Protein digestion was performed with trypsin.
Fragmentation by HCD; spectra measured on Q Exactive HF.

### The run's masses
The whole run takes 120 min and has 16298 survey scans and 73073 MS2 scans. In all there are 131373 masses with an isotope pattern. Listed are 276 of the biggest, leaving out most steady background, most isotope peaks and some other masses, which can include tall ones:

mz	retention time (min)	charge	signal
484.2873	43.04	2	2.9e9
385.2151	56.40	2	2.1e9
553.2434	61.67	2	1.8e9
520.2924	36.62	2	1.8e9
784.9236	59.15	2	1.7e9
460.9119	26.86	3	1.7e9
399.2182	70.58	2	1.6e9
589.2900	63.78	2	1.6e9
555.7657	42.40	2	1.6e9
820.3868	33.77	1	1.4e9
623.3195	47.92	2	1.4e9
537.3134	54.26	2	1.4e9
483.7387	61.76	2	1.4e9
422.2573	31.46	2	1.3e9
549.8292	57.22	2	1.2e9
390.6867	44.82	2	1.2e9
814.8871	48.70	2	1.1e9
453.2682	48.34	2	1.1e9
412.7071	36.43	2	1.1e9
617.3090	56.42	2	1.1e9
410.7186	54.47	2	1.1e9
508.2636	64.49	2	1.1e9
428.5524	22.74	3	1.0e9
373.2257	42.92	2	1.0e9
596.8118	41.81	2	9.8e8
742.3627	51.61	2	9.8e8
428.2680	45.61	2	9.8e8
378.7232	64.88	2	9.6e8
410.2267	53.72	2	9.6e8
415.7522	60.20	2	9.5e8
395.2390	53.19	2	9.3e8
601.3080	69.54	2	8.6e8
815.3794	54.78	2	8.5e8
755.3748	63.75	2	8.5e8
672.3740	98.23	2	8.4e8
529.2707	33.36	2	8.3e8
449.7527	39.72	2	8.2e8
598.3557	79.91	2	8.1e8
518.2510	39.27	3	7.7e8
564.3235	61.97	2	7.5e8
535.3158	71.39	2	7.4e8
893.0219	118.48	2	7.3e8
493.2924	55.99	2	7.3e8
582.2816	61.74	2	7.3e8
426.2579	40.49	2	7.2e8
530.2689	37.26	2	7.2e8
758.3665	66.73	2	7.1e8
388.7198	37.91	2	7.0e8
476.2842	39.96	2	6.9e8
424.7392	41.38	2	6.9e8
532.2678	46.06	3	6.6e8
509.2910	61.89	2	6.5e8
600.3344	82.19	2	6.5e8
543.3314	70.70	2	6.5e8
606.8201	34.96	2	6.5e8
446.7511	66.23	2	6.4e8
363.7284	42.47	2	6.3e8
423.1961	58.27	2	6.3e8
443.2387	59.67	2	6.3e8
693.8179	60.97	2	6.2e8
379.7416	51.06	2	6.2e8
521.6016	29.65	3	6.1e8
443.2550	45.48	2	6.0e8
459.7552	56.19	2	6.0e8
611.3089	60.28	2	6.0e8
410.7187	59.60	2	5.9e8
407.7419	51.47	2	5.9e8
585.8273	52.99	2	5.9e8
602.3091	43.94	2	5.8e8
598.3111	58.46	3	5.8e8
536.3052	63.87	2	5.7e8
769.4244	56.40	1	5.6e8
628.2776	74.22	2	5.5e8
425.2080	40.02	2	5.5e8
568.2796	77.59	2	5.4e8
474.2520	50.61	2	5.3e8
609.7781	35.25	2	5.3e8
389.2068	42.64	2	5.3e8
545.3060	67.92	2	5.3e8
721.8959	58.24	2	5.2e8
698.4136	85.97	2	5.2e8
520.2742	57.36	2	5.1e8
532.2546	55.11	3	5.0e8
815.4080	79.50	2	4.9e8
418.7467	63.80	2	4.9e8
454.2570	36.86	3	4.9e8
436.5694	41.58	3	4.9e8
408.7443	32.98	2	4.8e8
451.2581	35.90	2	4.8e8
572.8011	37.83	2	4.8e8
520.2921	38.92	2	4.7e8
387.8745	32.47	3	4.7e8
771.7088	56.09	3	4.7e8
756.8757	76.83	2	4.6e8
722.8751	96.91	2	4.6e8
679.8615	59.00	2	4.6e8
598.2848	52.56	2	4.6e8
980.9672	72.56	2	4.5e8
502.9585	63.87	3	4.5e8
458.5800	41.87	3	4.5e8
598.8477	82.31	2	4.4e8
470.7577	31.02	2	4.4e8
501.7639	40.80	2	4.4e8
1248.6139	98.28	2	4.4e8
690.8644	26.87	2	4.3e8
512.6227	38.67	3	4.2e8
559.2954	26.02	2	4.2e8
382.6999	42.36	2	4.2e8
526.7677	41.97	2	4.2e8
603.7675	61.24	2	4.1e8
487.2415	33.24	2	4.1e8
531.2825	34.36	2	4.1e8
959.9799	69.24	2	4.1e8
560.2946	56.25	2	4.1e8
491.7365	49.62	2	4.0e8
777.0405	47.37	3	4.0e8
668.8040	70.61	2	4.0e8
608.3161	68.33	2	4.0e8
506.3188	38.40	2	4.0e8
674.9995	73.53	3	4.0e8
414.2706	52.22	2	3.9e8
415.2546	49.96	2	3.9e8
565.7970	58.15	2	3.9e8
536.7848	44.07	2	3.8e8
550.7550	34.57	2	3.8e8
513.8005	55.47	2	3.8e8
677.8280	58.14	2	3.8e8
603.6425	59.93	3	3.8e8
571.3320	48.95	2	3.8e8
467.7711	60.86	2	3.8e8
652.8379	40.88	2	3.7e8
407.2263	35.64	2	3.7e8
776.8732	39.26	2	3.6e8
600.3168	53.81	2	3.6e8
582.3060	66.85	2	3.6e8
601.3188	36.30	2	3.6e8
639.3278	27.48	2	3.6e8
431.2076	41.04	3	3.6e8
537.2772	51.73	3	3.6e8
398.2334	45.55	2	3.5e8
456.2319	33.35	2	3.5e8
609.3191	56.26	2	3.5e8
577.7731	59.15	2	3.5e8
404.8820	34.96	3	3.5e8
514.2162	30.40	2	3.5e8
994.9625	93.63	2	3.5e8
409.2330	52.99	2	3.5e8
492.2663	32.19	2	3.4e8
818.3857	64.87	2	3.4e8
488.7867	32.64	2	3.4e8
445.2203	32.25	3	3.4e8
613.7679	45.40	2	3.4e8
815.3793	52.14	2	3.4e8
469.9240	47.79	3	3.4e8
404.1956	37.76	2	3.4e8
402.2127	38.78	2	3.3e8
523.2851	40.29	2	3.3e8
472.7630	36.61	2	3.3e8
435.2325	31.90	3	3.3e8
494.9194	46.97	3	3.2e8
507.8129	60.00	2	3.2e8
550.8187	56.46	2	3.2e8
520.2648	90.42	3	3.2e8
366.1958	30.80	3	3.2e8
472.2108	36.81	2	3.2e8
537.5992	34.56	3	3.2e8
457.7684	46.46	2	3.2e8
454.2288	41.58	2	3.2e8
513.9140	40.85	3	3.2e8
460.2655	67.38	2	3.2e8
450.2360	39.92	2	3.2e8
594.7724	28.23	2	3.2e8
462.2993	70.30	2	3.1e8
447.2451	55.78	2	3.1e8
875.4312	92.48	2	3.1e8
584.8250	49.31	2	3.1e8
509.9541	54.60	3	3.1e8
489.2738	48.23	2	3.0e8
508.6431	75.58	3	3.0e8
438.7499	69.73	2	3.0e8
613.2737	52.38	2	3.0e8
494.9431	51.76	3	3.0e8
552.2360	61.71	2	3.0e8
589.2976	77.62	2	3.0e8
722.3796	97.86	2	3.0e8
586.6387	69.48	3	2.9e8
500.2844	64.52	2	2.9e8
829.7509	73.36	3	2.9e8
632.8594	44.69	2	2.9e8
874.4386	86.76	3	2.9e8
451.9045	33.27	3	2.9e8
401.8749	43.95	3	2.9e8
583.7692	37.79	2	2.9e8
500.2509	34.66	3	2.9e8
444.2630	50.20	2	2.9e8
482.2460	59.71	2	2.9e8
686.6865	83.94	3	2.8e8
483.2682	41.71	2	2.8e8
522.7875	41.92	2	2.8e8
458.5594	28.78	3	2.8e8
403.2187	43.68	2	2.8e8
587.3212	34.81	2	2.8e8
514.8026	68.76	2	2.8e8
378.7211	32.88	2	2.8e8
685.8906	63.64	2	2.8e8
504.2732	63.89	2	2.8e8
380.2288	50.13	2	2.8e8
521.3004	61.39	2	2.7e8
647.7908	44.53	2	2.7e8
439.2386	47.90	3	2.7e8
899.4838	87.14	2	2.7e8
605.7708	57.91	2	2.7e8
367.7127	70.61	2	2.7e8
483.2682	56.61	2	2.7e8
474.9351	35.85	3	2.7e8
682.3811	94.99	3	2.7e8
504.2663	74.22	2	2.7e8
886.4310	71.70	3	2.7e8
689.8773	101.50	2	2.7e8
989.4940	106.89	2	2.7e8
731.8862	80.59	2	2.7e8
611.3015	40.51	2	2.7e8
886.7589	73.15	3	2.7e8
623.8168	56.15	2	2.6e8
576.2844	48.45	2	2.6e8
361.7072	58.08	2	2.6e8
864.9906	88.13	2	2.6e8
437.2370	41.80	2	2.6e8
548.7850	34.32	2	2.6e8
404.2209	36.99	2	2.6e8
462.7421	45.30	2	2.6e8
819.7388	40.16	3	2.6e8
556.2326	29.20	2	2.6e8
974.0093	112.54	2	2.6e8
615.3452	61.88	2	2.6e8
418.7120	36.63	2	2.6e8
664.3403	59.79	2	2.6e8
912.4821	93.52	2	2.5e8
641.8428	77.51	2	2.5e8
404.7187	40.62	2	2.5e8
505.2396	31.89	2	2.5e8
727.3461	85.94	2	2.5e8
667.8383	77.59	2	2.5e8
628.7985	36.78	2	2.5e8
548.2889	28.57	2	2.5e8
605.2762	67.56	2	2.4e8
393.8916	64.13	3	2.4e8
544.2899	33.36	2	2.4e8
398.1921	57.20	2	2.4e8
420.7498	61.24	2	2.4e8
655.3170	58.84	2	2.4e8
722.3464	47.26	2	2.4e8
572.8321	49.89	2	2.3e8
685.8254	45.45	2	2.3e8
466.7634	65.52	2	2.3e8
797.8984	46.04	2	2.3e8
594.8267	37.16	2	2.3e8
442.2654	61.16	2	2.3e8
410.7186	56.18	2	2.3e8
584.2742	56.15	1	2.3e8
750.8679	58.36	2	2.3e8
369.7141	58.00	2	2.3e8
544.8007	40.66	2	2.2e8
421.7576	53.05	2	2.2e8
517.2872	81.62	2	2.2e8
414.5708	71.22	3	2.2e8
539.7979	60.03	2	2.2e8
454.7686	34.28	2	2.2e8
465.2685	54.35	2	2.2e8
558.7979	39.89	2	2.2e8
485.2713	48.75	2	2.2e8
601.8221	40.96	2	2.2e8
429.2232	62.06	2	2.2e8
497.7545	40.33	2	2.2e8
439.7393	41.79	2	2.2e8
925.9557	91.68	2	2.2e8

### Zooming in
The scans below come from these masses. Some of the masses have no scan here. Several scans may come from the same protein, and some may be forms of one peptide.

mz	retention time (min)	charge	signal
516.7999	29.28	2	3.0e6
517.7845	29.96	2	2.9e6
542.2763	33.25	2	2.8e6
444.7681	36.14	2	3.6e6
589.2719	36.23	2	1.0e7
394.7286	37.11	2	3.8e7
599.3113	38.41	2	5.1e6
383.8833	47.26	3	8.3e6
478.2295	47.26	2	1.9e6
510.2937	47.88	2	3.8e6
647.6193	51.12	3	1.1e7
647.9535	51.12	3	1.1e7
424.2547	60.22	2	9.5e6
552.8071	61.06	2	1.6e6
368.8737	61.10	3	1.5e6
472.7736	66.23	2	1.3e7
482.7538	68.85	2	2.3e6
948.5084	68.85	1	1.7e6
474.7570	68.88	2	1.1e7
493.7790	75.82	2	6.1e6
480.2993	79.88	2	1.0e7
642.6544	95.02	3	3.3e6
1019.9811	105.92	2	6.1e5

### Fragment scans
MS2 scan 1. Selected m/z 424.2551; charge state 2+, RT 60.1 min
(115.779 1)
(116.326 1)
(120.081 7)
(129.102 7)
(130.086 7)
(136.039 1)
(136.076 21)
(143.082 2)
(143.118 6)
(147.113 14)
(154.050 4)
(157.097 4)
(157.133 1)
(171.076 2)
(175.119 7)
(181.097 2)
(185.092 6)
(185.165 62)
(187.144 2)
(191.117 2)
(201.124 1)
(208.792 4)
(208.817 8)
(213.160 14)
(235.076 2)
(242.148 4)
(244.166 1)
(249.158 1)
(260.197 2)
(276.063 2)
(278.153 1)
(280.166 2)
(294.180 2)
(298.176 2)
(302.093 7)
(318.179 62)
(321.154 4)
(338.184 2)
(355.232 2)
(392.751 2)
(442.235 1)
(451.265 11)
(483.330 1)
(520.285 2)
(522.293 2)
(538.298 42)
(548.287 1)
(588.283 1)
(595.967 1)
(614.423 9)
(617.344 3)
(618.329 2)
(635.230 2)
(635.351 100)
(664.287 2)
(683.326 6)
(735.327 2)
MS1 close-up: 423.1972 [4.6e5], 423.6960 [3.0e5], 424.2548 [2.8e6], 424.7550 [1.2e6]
Call: VIPSLYR (confidence 99%)
Assigned peaks:
- immonium Y, 136.08
- PS-CO internal, 157.10
- y1+, 175.12
- PS internal, 185.09
- a2+, 185.17
- SL internal, 201.12
- b2+, 213.16
- IPS-H2O internal, 280.17
- IPS internal, 298.18
- y5++, 318.18
- y2-NH3+, 321.15
- y2+, 338.18
- y3+, 451.27
- y4-H2O+, 520.29
- y4+, 538.30
- y5-H2O+, 617.34
- y5-NH3+, 618.33
- y5+, 635.35

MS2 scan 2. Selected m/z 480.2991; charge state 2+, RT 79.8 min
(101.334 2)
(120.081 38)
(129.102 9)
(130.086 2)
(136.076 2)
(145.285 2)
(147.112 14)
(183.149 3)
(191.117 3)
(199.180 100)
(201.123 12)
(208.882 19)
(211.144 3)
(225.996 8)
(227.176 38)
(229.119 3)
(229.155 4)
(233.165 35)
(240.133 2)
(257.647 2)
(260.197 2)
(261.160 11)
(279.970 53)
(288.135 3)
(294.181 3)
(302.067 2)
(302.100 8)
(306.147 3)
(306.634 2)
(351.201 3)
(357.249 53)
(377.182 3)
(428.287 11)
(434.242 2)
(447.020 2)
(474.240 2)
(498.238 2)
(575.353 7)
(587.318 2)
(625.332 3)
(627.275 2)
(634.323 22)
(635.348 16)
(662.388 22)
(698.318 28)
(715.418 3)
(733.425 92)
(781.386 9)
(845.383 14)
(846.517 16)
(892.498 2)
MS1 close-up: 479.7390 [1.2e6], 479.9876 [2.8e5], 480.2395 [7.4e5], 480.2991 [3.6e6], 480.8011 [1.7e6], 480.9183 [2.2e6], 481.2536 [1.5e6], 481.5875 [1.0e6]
Call: LLASFAPIK (confidence 99%)
Assigned peaks:
- immonium F, 120.08
- y1-H2O+, 129.10
- y1-NH3+, 130.09
- y1+, 147.11
- PI-CO internal, 183.15
- a2+, 199.18
- PI internal, 211.14
- b2+, 227.18
- y2+, 260.20
- ASF-H2O internal, 288.14
- ASF internal, 306.15
- y3+, 357.25
- ASFA internal, 377.18
- y4+, 428.29
- y5+, 575.35
- y6+, 662.39
- y7-H2O+, 715.42
- y7+, 733.43

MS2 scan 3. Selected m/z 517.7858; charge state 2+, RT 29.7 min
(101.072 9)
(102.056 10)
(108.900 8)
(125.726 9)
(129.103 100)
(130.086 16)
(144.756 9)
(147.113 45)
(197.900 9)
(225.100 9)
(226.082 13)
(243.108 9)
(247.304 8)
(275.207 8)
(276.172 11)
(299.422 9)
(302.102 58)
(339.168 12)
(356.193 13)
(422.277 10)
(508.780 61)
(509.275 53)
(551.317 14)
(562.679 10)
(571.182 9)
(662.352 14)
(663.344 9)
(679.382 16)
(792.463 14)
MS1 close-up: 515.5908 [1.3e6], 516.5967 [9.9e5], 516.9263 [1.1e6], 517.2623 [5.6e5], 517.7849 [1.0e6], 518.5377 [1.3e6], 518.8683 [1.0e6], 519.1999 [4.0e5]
Call: QNLQEFKK (confidence 99%)
Assigned peaks:
- a1+, 101.07
- immonium E, 102.06
- y1-H2O+, 129.10
- y1-NH3+, 130.09
- y1+, 147.11
- b2-H2O+, 225.10
- b2-NH3+, 226.08
- b2+, 243.11
- y2+, 275.21
- FK internal, 276.17
- b3-NH3+, 339.17
- b3+, 356.19
- y3+, 422.28
- precursor-H2O++, 508.78
- precursor-NH3++, 509.28
- y4+, 551.32
- y5-NH3+, 662.35
- y5+, 679.38
- y6+, 792.46

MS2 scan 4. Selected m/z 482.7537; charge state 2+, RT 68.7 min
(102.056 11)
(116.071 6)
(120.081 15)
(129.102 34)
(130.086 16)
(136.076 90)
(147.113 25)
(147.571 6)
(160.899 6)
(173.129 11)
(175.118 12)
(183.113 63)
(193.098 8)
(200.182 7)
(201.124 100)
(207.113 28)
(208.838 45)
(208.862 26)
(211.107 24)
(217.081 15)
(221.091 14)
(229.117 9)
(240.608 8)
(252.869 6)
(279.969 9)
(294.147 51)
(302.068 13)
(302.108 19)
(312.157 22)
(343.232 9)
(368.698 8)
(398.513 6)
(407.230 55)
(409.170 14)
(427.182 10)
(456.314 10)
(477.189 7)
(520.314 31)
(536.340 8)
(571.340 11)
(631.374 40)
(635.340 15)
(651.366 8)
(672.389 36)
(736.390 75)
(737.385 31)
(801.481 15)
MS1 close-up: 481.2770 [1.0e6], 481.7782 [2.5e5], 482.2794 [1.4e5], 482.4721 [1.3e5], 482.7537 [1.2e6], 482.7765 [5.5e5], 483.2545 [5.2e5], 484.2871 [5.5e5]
Call: EVTDILM[Oxidation]K (confidence 99%)
Assigned peaks:
- a1+, 102.06
- y1-H2O+, 129.10
- y1-NH3+, 130.09
- y1+, 147.11
- a2+, 201.12
- b2-H2O+, 211.11
- TD internal, 217.08
- b2+, 229.12
- y2+, 294.15
- b3-H2O+, 312.16
- y3-CH4SO+, 343.23
- y6++, 368.70
- y3+, 407.23
- b4-H2O+, 427.18
- y4-CH4SO+, 456.31
- y4+, 520.31
- y5-CH4SO+, 571.34
- y5+, 635.34
- y6-CH4SO+, 672.39
- y6+, 736.39

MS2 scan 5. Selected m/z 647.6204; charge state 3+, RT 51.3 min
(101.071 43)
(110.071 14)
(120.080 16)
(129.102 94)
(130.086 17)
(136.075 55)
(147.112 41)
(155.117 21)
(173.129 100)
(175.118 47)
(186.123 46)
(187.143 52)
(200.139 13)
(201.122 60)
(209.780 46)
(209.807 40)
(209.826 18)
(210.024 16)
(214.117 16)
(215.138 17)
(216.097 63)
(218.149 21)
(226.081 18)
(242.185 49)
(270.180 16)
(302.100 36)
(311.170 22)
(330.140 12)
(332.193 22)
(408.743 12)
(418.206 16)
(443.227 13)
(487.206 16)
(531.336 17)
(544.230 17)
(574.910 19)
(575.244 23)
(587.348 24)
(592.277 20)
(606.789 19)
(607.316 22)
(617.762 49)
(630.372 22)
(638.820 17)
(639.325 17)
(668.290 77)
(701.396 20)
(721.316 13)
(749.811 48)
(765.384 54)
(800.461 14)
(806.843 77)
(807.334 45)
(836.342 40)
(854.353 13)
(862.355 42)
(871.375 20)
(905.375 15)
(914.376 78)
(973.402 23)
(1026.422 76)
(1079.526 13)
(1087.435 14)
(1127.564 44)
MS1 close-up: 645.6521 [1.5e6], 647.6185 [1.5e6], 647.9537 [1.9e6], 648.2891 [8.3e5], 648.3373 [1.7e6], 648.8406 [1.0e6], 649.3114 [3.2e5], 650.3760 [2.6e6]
Call: LSQNYTFNHDEMENAK (confidence 99%)
Assigned peaks:
- immonium Q, 101.07
- immonium H, 110.07
- immonium F, 120.08
- y1-H2O+, 129.10
- y1-NH3+, 130.09
- immonium Y, 136.08
- y1+, 147.11
- a2+, 173.13
- y2-H2O+, 200.14
- b2+, 201.12
- SQ internal, 216.10
- y2+, 218.15
- b3-H2O+, 311.17
- SQN internal, 330.14
- y3+, 332.19
- b4+, 443.23
- y8++, 487.21
- y9++, 544.23
- y5-NH3+, 575.24
- y5+, 592.28
- y10++, 617.76
- y11++, 668.29
- y6+, 721.32
- y12++, 749.81
- y13++, 806.84
- y7+, 836.34
- b14++, 862.36
- y15-H2O++, 905.38
- y15++, 914.38
- y8+, 973.40
- y9+, 1087.44

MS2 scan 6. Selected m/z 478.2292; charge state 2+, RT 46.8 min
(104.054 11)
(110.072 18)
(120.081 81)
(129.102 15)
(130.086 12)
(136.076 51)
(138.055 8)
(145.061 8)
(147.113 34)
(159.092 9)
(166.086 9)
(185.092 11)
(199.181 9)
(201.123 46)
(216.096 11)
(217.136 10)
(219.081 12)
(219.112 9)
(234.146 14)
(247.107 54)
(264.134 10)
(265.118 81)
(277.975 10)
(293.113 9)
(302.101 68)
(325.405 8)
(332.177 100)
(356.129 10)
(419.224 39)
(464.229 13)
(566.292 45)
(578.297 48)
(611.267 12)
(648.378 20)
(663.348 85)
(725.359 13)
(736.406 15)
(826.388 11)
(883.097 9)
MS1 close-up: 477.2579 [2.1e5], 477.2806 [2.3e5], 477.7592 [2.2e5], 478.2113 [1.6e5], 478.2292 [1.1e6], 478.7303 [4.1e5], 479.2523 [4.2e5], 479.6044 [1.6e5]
Call: EYPFGQSK (confidence 99%)
Assigned peaks:
- immonium F, 120.08
- y1-H2O+, 129.10
- y1-NH3+, 130.09
- immonium Y, 136.08
- y1+, 147.11
- QS internal, 216.10
- y2+, 234.15
- a2+, 265.12
- b2+, 293.11
- y6++, 332.18
- y4+, 419.22
- y5+, 566.29
- y6+, 663.35

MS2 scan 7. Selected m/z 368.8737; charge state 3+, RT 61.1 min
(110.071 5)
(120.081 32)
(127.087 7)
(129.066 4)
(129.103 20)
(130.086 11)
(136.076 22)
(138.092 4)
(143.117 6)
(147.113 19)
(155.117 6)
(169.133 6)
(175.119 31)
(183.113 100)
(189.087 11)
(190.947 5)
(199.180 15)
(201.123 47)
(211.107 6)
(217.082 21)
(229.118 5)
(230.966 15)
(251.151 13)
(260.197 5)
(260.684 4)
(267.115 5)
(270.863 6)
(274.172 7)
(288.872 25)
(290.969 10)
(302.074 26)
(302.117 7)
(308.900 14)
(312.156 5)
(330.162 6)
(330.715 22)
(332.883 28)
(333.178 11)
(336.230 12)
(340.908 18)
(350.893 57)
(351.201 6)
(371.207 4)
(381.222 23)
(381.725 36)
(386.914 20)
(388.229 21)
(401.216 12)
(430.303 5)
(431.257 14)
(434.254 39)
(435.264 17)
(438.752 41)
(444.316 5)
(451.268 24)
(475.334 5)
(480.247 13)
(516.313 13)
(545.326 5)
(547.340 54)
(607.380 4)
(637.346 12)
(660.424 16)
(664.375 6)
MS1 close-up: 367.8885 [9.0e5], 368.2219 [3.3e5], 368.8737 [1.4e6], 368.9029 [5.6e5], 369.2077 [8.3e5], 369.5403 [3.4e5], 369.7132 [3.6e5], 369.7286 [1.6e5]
Against scan 4, the neutral mass is about 140.11 Da heavier. The peaks in common include scan 4's b2+. Moved by the same mass, divided by the ion's charge: scan 4's y2+ to 434.25 (y3+ here), y3+ to 547.34 (y4+ here), y4+ to 660.42 (y5+ here), y6++ to 438.75 (y7++ here).
Call: EVTDILMKR (confidence 99%)
Assigned peaks:
- y1+, 175.12
- a2+, 201.12
- b2-H2O+, 211.11
- b2+, 229.12
- y4++, 274.17
- b3-H2O+, 312.16
- b3+, 330.16
- y5++, 330.72
- y6++, 388.23
- y3+, 434.25
- y7++, 438.75
- y4+, 547.34
- y5+, 660.42

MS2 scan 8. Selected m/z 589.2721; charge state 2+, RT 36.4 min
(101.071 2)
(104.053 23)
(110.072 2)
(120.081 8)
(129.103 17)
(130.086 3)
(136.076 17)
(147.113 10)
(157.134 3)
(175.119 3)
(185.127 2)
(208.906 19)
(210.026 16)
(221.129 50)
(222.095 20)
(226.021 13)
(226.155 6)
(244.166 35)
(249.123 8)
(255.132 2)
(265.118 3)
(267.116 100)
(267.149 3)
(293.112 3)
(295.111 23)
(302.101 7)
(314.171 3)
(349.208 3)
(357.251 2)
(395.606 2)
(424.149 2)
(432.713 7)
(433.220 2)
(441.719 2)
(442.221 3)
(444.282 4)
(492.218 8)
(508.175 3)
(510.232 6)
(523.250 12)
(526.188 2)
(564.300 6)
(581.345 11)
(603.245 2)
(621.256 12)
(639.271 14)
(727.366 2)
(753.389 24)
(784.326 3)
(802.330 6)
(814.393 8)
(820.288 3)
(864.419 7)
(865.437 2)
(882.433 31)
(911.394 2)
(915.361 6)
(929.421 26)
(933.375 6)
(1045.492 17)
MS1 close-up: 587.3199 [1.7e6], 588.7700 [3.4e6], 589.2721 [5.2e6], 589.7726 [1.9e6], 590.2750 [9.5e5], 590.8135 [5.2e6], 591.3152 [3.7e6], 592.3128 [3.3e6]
Call: TFDSYSQTTK (confidence 98%)
Assigned peaks:
- immonium Q, 101.07
- immonium F, 120.08
- y1-H2O+, 129.10
- y1-NH3+, 130.09
- immonium Y, 136.08
- y1+, 147.11
- a2+, 221.13
- b2+, 249.12
- y3+, 349.21
- y5+, 564.30
- y6+, 727.37
- y7+, 814.39
- y8+, 929.42
Likely interfering peptide: MYEGDHSLPK [z=2] - y2+ 244.17, b2+ 295.11, y3+ 357.25, y4+ 444.28, y7+ 753.39, b7+ 820.29, y8+ 882.43, b8+ 933.38, y9+ 1045.49

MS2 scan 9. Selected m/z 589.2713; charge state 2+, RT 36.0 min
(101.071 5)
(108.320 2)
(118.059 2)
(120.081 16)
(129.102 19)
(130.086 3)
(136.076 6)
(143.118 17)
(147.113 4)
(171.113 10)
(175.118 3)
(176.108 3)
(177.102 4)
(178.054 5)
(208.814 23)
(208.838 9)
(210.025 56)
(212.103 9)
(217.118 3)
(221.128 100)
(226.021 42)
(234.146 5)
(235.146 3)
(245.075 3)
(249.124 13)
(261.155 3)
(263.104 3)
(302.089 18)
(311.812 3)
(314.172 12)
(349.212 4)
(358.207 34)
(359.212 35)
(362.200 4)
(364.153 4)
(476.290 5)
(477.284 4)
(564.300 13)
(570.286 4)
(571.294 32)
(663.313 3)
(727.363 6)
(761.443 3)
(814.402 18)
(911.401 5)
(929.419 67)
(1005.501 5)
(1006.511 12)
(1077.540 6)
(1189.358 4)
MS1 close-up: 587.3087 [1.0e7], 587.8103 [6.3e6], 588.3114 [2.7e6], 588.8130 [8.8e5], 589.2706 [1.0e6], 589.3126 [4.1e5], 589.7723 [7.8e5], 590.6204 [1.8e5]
Same precursor as scan 8 and at about the same time. Shared peaks include scan 8's b2+, y1+, y3+, y5+, y6+, y7+ and y8+.
Call: TFDSYSQTTK (confidence 99%)
Assigned peaks:
- immonium Q, 101.07
- immonium F, 120.08
- y1-H2O+, 129.10
- y1-NH3+, 130.09
- immonium Y, 136.08
- y1+, 147.11
- a2+, 221.13
- b2+, 249.12
- y3+, 349.21
- b3+, 364.15
- y5+, 564.30
- y6+, 727.36
- y7+, 814.40
- y8-H2O+, 911.40
- y8+, 929.42

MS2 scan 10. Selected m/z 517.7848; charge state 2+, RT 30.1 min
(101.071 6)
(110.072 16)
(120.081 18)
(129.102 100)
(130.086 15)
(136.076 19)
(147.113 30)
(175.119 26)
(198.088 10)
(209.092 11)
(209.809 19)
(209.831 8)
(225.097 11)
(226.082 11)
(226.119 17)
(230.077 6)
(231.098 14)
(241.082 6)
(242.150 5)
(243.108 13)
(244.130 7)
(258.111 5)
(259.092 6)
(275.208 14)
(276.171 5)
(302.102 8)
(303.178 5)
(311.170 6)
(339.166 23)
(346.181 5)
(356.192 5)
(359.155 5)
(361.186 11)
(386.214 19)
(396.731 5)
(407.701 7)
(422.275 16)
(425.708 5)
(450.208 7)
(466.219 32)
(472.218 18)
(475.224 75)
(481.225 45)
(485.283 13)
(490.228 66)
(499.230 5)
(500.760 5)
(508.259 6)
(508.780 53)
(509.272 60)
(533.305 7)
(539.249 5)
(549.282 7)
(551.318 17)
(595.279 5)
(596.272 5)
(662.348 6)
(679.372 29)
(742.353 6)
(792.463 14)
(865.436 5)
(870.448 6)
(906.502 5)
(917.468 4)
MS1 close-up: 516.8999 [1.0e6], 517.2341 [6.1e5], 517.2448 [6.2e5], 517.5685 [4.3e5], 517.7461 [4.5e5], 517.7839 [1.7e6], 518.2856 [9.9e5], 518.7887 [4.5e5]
The same precursor as scan 3 and at about the same time. The peaks in common include that scan's b2+, b3+, y1+, y2+, y3+, y4+, y5+ and y6+.
Call: QNLQEFKK (confidence 99%)
Assigned peaks:
- a1+, 101.07
- immonium F, 120.08
- y1-H2O+, 129.10
- y1-NH3+, 130.09
- y1+, 147.11
- b2-H2O+, 225.10
- b2-NH3+, 226.08
- b2+, 243.11
- y2+, 275.21
- b3-NH3+, 339.17
- b3+, 356.19
- y6++, 396.73
- y3+, 422.28
- precursor-H2O++, 508.78
- precursor-NH3++, 509.27
- y4-H2O+, 533.31
- y4+, 551.32
- b5-H2O+, 595.28
- b5-NH3+, 596.27
- y5-NH3+, 662.35
- y5+, 679.37
- b6-H2O+, 742.35
- y6+, 792.46
- b7-H2O+, 870.45
- y7+, 906.50
Likely interfering peptide: DKDNFDAGHVM[Oxidation]GAR [z=3] - y1+ 175.12, b2+ 244.13, y3+ 303.18, b3+ 359.16, y4+ 450.21, y5+ 549.28

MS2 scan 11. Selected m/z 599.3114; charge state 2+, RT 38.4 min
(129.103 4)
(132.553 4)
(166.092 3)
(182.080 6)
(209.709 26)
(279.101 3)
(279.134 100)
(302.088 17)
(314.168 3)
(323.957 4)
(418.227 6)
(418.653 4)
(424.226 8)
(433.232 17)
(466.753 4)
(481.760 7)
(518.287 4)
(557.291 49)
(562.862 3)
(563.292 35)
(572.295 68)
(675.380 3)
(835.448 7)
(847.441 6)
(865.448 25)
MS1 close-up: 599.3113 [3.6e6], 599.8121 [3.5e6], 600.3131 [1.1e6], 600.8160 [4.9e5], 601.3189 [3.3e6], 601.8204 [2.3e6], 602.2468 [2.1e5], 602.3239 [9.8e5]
Call: unidentified

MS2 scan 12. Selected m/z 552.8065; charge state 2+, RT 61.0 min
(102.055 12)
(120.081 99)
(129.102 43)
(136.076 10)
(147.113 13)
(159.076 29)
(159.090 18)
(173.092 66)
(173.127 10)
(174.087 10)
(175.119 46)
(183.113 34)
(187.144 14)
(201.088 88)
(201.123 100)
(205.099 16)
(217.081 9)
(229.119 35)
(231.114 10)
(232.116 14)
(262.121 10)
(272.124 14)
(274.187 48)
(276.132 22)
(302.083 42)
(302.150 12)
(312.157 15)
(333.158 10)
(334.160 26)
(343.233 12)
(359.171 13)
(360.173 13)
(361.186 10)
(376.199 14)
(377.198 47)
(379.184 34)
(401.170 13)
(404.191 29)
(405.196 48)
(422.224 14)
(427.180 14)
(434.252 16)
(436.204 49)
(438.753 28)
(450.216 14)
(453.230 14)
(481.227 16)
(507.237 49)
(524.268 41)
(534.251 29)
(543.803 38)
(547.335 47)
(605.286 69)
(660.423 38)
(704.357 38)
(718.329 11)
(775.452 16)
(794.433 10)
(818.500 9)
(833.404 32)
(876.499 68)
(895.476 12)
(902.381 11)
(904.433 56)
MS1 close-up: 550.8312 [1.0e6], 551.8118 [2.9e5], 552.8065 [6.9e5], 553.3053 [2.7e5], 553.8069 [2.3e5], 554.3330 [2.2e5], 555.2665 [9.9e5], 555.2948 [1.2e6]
Same neutral mass as scan 7, in a different charge state and at about the same time. The peaks in common include that scan's b2+, y1+, y3+, y4+, y5+ and y7++.
Call: EVTDILMKR (confidence 99%)
Assigned peaks:
- a1+, 102.06
- y1+, 175.12
- a2+, 201.12
- b2+, 229.12
- b3-H2O+, 312.16
- b4-H2O+, 427.18
- y3+, 434.25
- y7++, 438.75
- precursor-H2O++, 543.80
- y4+, 547.34
- y5+, 660.42
- y6+, 775.45
- y7+, 876.50

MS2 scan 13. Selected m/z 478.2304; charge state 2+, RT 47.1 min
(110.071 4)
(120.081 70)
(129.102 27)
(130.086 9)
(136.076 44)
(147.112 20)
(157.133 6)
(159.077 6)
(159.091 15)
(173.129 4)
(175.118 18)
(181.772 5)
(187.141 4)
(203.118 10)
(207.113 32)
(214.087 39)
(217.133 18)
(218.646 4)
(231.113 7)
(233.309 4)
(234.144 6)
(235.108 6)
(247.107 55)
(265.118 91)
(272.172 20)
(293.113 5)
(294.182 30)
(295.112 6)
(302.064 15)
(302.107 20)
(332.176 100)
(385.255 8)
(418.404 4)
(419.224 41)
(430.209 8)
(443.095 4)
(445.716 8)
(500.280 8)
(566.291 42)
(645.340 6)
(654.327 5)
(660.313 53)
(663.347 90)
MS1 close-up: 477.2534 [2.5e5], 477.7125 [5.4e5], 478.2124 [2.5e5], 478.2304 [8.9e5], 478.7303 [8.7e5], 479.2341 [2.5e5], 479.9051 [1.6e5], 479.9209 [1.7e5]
The same precursor as scan 6 and at about the same time. Shared peaks include that scan's b2+, y1+, y2+, y4+, y5+, y6+ and y6++.
Call: EYPFGQSK (confidence 99%)
Assigned peaks:
- immonium F, 120.08
- y1-H2O+, 129.10
- y1-NH3+, 130.09
- immonium Y, 136.08
- y1+, 147.11
- y2+, 234.14
- a2+, 265.12
- b2+, 293.11
- y6++, 332.18
- y4+, 419.22
- PFGQ internal, 430.21
- y5+, 566.29
- y6-H2O+, 645.34
- y6+, 663.35

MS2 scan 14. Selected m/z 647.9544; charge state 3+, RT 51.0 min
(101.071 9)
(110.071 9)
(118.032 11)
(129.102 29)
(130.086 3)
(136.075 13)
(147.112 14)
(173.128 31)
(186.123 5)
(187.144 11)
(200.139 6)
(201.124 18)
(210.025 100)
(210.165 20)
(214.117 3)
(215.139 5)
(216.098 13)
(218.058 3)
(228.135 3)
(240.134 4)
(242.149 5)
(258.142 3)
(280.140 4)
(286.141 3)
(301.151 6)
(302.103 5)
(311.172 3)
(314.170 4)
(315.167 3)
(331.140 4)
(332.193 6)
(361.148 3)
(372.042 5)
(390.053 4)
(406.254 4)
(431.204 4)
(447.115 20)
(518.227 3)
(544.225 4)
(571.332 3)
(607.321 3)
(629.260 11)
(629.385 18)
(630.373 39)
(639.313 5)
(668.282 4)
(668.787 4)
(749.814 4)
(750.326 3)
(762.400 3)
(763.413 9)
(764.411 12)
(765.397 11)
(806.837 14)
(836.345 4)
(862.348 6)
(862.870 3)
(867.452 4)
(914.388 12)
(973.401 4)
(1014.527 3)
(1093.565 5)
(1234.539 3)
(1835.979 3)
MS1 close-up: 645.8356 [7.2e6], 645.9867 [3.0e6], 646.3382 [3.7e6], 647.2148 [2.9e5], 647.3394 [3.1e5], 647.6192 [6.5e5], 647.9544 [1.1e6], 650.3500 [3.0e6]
Call: LSQNYTFNHDEMENAK via the M+1 peak (confidence 99%)
Assigned peaks:
- immonium Q, 101.07
- immonium H, 110.07
- y1-H2O+, 129.10
- y1-NH3+, 130.09
- immonium Y, 136.08
- y1+, 147.11
- a2+, 173.13
- y2-H2O+, 200.14
- b2+, 201.12
- b3-H2O+, 311.17
- y3-NH3+, 315.17
- y3+, 332.19
- y9++, 544.23
- y11++, 668.28
- y11++ iso1, 668.79
- y12++, 749.81
- y13++, 806.84
- y7+, 836.35
- b14++, 862.35
- y15++, 914.39
- y8+, 973.40

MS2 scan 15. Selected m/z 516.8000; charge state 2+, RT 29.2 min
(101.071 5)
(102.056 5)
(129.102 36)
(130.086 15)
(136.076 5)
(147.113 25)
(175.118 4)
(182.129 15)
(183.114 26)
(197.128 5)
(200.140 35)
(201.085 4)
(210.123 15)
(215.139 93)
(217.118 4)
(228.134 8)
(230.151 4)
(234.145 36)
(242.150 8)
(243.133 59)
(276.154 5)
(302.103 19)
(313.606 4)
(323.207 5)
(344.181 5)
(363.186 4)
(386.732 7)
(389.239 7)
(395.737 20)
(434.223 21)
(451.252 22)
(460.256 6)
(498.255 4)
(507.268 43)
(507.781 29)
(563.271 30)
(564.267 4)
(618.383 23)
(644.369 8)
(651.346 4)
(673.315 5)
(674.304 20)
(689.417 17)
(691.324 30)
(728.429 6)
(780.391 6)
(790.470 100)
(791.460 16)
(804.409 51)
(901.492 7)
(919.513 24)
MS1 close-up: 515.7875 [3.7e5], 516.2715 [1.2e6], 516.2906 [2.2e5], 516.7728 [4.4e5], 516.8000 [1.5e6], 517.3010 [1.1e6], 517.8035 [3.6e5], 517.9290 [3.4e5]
Call: LETATKLEK (confidence 99%)
Assigned peaks:
- immonium E, 102.06
- y1-H2O+, 129.10
- y1-NH3+, 130.09
- y1+, 147.11
- a2+, 215.14
- TK internal, 230.15
- b2+, 243.13
- y2+, 276.15
- b3+, 344.18
- y7-H2O++, 386.73
- y3+, 389.24
- y7++, 395.74
- y8-H2O++, 451.25
- y8++, 460.26
- b5-H2O+, 498.26
- y5+, 618.38
- b6+, 644.37
- y6+, 689.42
- y7+, 790.47
- y8-H2O+, 901.49
- y8+, 919.51
Likely interfering peptide: QVIQEAESK [z=2] - b2+ 228.13, y2+ 234.15, y3+ 363.19, y4+ 434.22, y5+ 563.27, y6+ 691.32, y7+ 804.41

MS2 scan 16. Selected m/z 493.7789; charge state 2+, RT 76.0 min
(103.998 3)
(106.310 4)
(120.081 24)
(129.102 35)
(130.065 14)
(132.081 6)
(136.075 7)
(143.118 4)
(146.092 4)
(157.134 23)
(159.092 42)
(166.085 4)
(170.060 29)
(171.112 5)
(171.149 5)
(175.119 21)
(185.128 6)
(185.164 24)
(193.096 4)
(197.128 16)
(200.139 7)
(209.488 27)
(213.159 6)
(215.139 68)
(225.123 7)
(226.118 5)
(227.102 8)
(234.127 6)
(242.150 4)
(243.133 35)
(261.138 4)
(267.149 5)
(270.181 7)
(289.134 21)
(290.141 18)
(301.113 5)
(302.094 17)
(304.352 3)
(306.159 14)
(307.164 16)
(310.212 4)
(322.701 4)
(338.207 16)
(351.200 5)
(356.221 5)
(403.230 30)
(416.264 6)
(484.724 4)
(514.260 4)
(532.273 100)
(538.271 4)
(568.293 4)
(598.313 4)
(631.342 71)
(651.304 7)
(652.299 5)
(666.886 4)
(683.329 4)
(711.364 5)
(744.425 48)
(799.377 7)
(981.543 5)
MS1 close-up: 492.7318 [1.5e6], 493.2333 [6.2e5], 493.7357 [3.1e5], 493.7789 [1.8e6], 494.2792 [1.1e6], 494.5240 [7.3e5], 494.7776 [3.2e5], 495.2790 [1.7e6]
Call: ELLVELDR (confidence 99%)
Assigned peaks:
- y1+, 175.12
- LV-CO internal, 185.16
- LV internal, 213.16
- a2+, 215.14
- b2-H2O+, 225.12
- b2+, 243.13
- b3-H2O+, 338.21
- b3+, 356.22
- y3+, 403.23
- y4-H2O+, 514.26
- y4+, 532.27
- y5+, 631.34
- y6+, 744.43

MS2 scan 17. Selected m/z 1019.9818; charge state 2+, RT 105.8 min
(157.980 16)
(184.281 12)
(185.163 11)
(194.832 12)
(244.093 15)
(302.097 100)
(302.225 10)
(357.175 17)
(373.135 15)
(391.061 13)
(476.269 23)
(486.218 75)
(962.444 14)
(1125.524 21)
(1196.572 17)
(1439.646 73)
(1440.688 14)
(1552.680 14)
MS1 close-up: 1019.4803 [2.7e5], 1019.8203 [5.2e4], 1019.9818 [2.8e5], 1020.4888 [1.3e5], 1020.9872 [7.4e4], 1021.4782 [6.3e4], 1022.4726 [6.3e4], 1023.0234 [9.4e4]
Call: IDQEINEAYDELESELK via the M+1 peak (confidence 90%)
Assigned peaks:
- DQ internal, 244.09
- b3+, 357.18
- DQE internal, 373.14
- y4+, 476.27
- b4+, 486.22
- y9+, 1125.52
- y10+, 1196.57
- y12+, 1439.65

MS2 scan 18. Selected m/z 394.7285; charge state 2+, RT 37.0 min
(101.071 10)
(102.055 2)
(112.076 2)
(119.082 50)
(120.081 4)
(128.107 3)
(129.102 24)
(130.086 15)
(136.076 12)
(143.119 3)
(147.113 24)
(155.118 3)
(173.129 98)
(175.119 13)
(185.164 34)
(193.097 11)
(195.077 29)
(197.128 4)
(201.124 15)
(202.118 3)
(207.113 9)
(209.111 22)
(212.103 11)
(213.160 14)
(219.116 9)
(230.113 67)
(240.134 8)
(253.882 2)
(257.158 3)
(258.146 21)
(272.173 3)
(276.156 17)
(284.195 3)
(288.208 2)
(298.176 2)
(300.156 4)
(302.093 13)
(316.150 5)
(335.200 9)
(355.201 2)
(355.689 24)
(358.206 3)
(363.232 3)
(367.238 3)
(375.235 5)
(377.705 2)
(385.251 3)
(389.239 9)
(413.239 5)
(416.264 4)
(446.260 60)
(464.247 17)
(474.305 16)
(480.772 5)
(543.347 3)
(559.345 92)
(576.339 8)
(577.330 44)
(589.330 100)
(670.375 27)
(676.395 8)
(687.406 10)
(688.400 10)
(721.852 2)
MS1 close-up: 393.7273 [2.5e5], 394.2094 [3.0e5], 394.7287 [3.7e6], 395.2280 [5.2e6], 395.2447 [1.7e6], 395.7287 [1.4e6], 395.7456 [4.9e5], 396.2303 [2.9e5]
Call: TQIGLEK (confidence 99%)
Assigned peaks:
- immonium Q, 101.07
- immonium E, 102.06
- y1-H2O+, 129.10
- y1-NH3+, 130.09
- y1+, 147.11
- a2+, 202.12
- b2-H2O+, 212.10
- b2+, 230.11
- y2-H2O+, 258.15
- y2+, 276.16
- IGL internal, 284.20
- GLE internal, 300.16
- y6-H2O++, 335.20
- y3+, 389.24
- IGLE internal, 413.24
- y4+, 446.26
- y5+, 559.35
- y6-NH3+, 670.38
- y6+, 687.41

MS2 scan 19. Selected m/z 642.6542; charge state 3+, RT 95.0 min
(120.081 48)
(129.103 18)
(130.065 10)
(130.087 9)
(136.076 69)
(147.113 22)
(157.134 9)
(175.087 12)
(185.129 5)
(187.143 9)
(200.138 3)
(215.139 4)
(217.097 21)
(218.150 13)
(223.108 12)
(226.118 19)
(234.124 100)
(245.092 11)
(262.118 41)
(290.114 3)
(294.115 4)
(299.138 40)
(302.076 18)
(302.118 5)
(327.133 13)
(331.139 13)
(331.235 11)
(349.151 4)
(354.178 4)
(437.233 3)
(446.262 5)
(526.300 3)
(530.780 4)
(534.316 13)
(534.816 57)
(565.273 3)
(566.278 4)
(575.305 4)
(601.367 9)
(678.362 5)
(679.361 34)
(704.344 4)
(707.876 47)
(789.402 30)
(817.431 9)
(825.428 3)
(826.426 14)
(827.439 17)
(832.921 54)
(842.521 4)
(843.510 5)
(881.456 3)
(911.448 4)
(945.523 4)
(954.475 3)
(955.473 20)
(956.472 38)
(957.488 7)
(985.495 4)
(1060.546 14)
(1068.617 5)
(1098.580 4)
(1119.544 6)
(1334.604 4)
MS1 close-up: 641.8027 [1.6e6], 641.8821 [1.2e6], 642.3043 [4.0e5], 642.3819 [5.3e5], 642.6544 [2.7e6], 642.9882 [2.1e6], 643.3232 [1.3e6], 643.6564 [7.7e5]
Call: NFSYGPSIDKLEEDLAK (confidence 99%)
Assigned peaks:
- immonium F, 120.08
- y1-H2O+, 129.10
- y1-NH3+, 130.09
- immonium Y, 136.08
- y1+, 147.11
- LA-CO internal, 157.13
- LA internal, 185.13
- y2-H2O+, 200.14
- y2+, 218.15
- a2+, 234.12
- b2-NH3+, 245.09
- b2+, 262.12
- b3-H2O+, 331.14
- y3+, 331.24
- b3+, 349.15
- y4+, 446.26
- y9++, 530.78
- y5+, 575.31
- y12++, 679.36
- y6+, 704.34
- y13++, 707.88
- y14++, 789.40
- y7+, 817.43
- y15++, 832.92
- y8+, 945.52
- y9+, 1060.55

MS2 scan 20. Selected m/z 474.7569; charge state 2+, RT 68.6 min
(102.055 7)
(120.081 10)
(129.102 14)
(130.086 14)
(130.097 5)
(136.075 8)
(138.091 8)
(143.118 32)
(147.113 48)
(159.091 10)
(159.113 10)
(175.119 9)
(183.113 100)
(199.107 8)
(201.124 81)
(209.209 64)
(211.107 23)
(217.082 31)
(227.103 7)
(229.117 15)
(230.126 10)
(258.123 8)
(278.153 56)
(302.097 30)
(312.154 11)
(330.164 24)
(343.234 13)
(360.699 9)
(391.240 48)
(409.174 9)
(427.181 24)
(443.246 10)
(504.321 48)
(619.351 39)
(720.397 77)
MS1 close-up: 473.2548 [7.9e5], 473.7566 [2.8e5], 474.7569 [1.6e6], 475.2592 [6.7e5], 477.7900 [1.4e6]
Against scan 4, the neutral mass is about 15.99 Da lighter. The peaks in common include scan 4's b2+ and y1+. Moved by the same mass: that scan's y2+ to 278.15, y3+ to 391.24, y4+ to 504.32, y5+ to 619.35, y6+ to 720.40.
Call: EVTDILMK (confidence 99%)
Assigned peaks:
- a1+, 102.06
- y1-H2O+, 129.10
- y1-NH3+, 130.09
- y1+, 147.11
- a2+, 201.12
- b2-H2O+, 211.11
- TD internal, 217.08
- b2+, 229.12
- y2+, 278.15
- b3-H2O+, 312.15
- b3+, 330.16
- y6++, 360.70
- y3+, 391.24
- b4-H2O+, 427.18
- y4+, 504.32
- y5+, 619.35
- y6+, 720.40

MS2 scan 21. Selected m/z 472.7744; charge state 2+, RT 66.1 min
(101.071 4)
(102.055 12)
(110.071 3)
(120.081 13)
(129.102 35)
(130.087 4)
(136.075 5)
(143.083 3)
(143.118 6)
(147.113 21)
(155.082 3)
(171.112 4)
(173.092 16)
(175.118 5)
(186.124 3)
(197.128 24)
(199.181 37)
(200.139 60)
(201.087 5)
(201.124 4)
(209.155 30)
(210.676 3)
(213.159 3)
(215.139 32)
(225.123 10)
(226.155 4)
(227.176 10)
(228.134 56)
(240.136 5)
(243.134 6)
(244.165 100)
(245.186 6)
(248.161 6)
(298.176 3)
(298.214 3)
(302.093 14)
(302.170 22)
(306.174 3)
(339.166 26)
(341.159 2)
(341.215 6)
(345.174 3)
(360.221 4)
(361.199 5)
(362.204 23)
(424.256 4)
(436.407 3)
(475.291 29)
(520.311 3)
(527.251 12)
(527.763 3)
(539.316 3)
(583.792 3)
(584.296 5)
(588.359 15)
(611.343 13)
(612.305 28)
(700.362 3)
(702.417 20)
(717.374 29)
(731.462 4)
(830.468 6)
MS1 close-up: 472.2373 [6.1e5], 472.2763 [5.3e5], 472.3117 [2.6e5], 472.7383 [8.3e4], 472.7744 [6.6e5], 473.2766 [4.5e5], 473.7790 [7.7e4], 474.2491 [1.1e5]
Call: ELNLLNTK (confidence 90%)
Assigned peaks:
- a1+, 102.06
- y1-H2O+, 129.10
- y1-NH3+, 130.09
- y1+, 147.11
- a2+, 215.14
- b2-H2O+, 225.12
- b2+, 243.13
- y2+, 248.16
- b3-H2O+, 339.17
- y3-NH3+, 345.17
- y3+, 362.20
- y4+, 475.29
- y6+, 702.42

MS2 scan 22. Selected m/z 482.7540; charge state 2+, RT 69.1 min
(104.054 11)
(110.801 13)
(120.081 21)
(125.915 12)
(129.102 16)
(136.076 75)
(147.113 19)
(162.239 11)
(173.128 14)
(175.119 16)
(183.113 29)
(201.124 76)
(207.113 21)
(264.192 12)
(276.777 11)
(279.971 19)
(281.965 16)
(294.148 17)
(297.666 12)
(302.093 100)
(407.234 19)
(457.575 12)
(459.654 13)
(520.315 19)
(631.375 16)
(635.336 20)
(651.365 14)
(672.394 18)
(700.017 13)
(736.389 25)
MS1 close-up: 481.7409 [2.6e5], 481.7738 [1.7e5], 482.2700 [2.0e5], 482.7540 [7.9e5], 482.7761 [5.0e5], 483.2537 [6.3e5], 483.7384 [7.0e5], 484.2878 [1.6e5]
The same precursor as scan 4 and at about the same time. The peaks in common include that scan's y1+, y2+, y3+, y4+, y5+ and y6+.
Call: EVTDILM[Oxidation]K (confidence 99%)
Assigned peaks:
- immonium M, 104.05
- y1-H2O+, 129.10
- y1+, 147.11
- a2+, 201.12
- y2+, 294.15
- y3+, 407.23
- y4+, 520.32
- y5+, 635.34
- y6-CH4SO+, 672.39
- y6+, 736.39

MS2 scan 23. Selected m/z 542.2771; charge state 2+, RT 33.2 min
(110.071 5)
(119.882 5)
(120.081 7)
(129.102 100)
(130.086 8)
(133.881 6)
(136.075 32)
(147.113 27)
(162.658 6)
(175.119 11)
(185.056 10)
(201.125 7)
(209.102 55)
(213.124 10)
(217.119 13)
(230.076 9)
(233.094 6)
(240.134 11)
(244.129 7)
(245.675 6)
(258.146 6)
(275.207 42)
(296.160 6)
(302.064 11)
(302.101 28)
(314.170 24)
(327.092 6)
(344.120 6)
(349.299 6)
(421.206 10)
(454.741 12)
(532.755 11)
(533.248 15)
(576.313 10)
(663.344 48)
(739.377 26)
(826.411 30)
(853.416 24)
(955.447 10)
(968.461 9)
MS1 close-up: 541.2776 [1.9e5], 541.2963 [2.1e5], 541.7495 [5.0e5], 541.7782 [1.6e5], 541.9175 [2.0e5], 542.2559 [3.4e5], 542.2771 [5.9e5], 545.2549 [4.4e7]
Compared with scan 13, the neutral mass is about 128.09 Da heavier. Shared peaks include scan 13's y1+ and y6+. Moved by the same mass: that scan's b2+ to 421.21 (b3+ here).
Call: KEYPFGQSK (confidence 99%)
Assigned peaks:
- immonium F, 120.08
- y1-H2O+, 129.10
- y1-NH3+, 130.09
- immonium Y, 136.08
- y1+, 147.11
- y2-NH3+, 217.12
- b2-H2O+, 240.13
- b2+, 258.15
- b3+, 421.21
- y6+, 663.34
- y7+, 826.41
- y8+, 955.45

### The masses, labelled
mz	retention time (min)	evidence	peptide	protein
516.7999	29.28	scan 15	LETATKLEK	ezrA
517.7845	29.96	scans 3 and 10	QNLQEFKK	ezrA
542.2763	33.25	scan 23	KEYPFGQSK	ATP-dependent DNA helicase (A0A3Q8CAJ6)
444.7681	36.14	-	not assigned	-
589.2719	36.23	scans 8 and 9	TFDSYSQTTK	ezrA
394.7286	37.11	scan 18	TQIGLEK	rbfA
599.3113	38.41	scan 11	not assigned	-
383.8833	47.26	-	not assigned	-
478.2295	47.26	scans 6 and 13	EYPFGQSK	ATP-dependent DNA helicase (A0A3Q8CAJ6)
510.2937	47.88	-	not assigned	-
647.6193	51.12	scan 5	LSQNYTFNHDEMENAK	ezrA
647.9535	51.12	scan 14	LSQNYTFNHDEMENAK via the M+1 peak	ezrA
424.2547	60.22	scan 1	VIPSLYR	ezrA
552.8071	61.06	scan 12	EVTDILMKR	rbfA
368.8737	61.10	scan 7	EVTDILMKR	rbfA
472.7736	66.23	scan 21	ELNLLNTK	ezrA
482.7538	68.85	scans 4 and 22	EVTDILM[Oxidation]K	rbfA
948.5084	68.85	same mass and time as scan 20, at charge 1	EVTDILMK	rbfA
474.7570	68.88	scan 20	EVTDILMK	rbfA
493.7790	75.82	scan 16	ELLVELDR	ezrA
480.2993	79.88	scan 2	LLASFAPIK	ATP-dependent DNA helicase (A0A3Q8CAJ6)
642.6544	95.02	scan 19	NFSYGPSIDKLEEDLAK	ezrA
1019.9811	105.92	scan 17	IDQEINEAYDELESELK via the M+1 peak	ezrA

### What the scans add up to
- Scans 1, 3, 5, 8, 9, 10, 14, 15, 16, 17, 19 and 21: 9 peptides of Septation ring formation regulator EzrA (ezrA, A0A3Q8C978, Liquorilactobacillus hordei). These scans cover residues 105-121, 125-132, 159-175, 179-188, 215-221, 285-301 and 326-349 of its 570 residues.
- Scans 2, 6, 13 and 23: 3 peptides of ATP-dependent DNA helicase (BSQ49_01895, A0A3Q8CAJ6, Liquorilactobacillus hordei). These scans cover residues 663-671 and 734-742 of its 744 residues.
- Scans 4, 7, 12, 18, 20 and 22: 3 peptides of Ribosome-binding factor A (rbfA, A0A3S6QPJ8, Liquorilactobacillus hordei). These scans cover residues 17-25 and 65-71 of its 118 residues.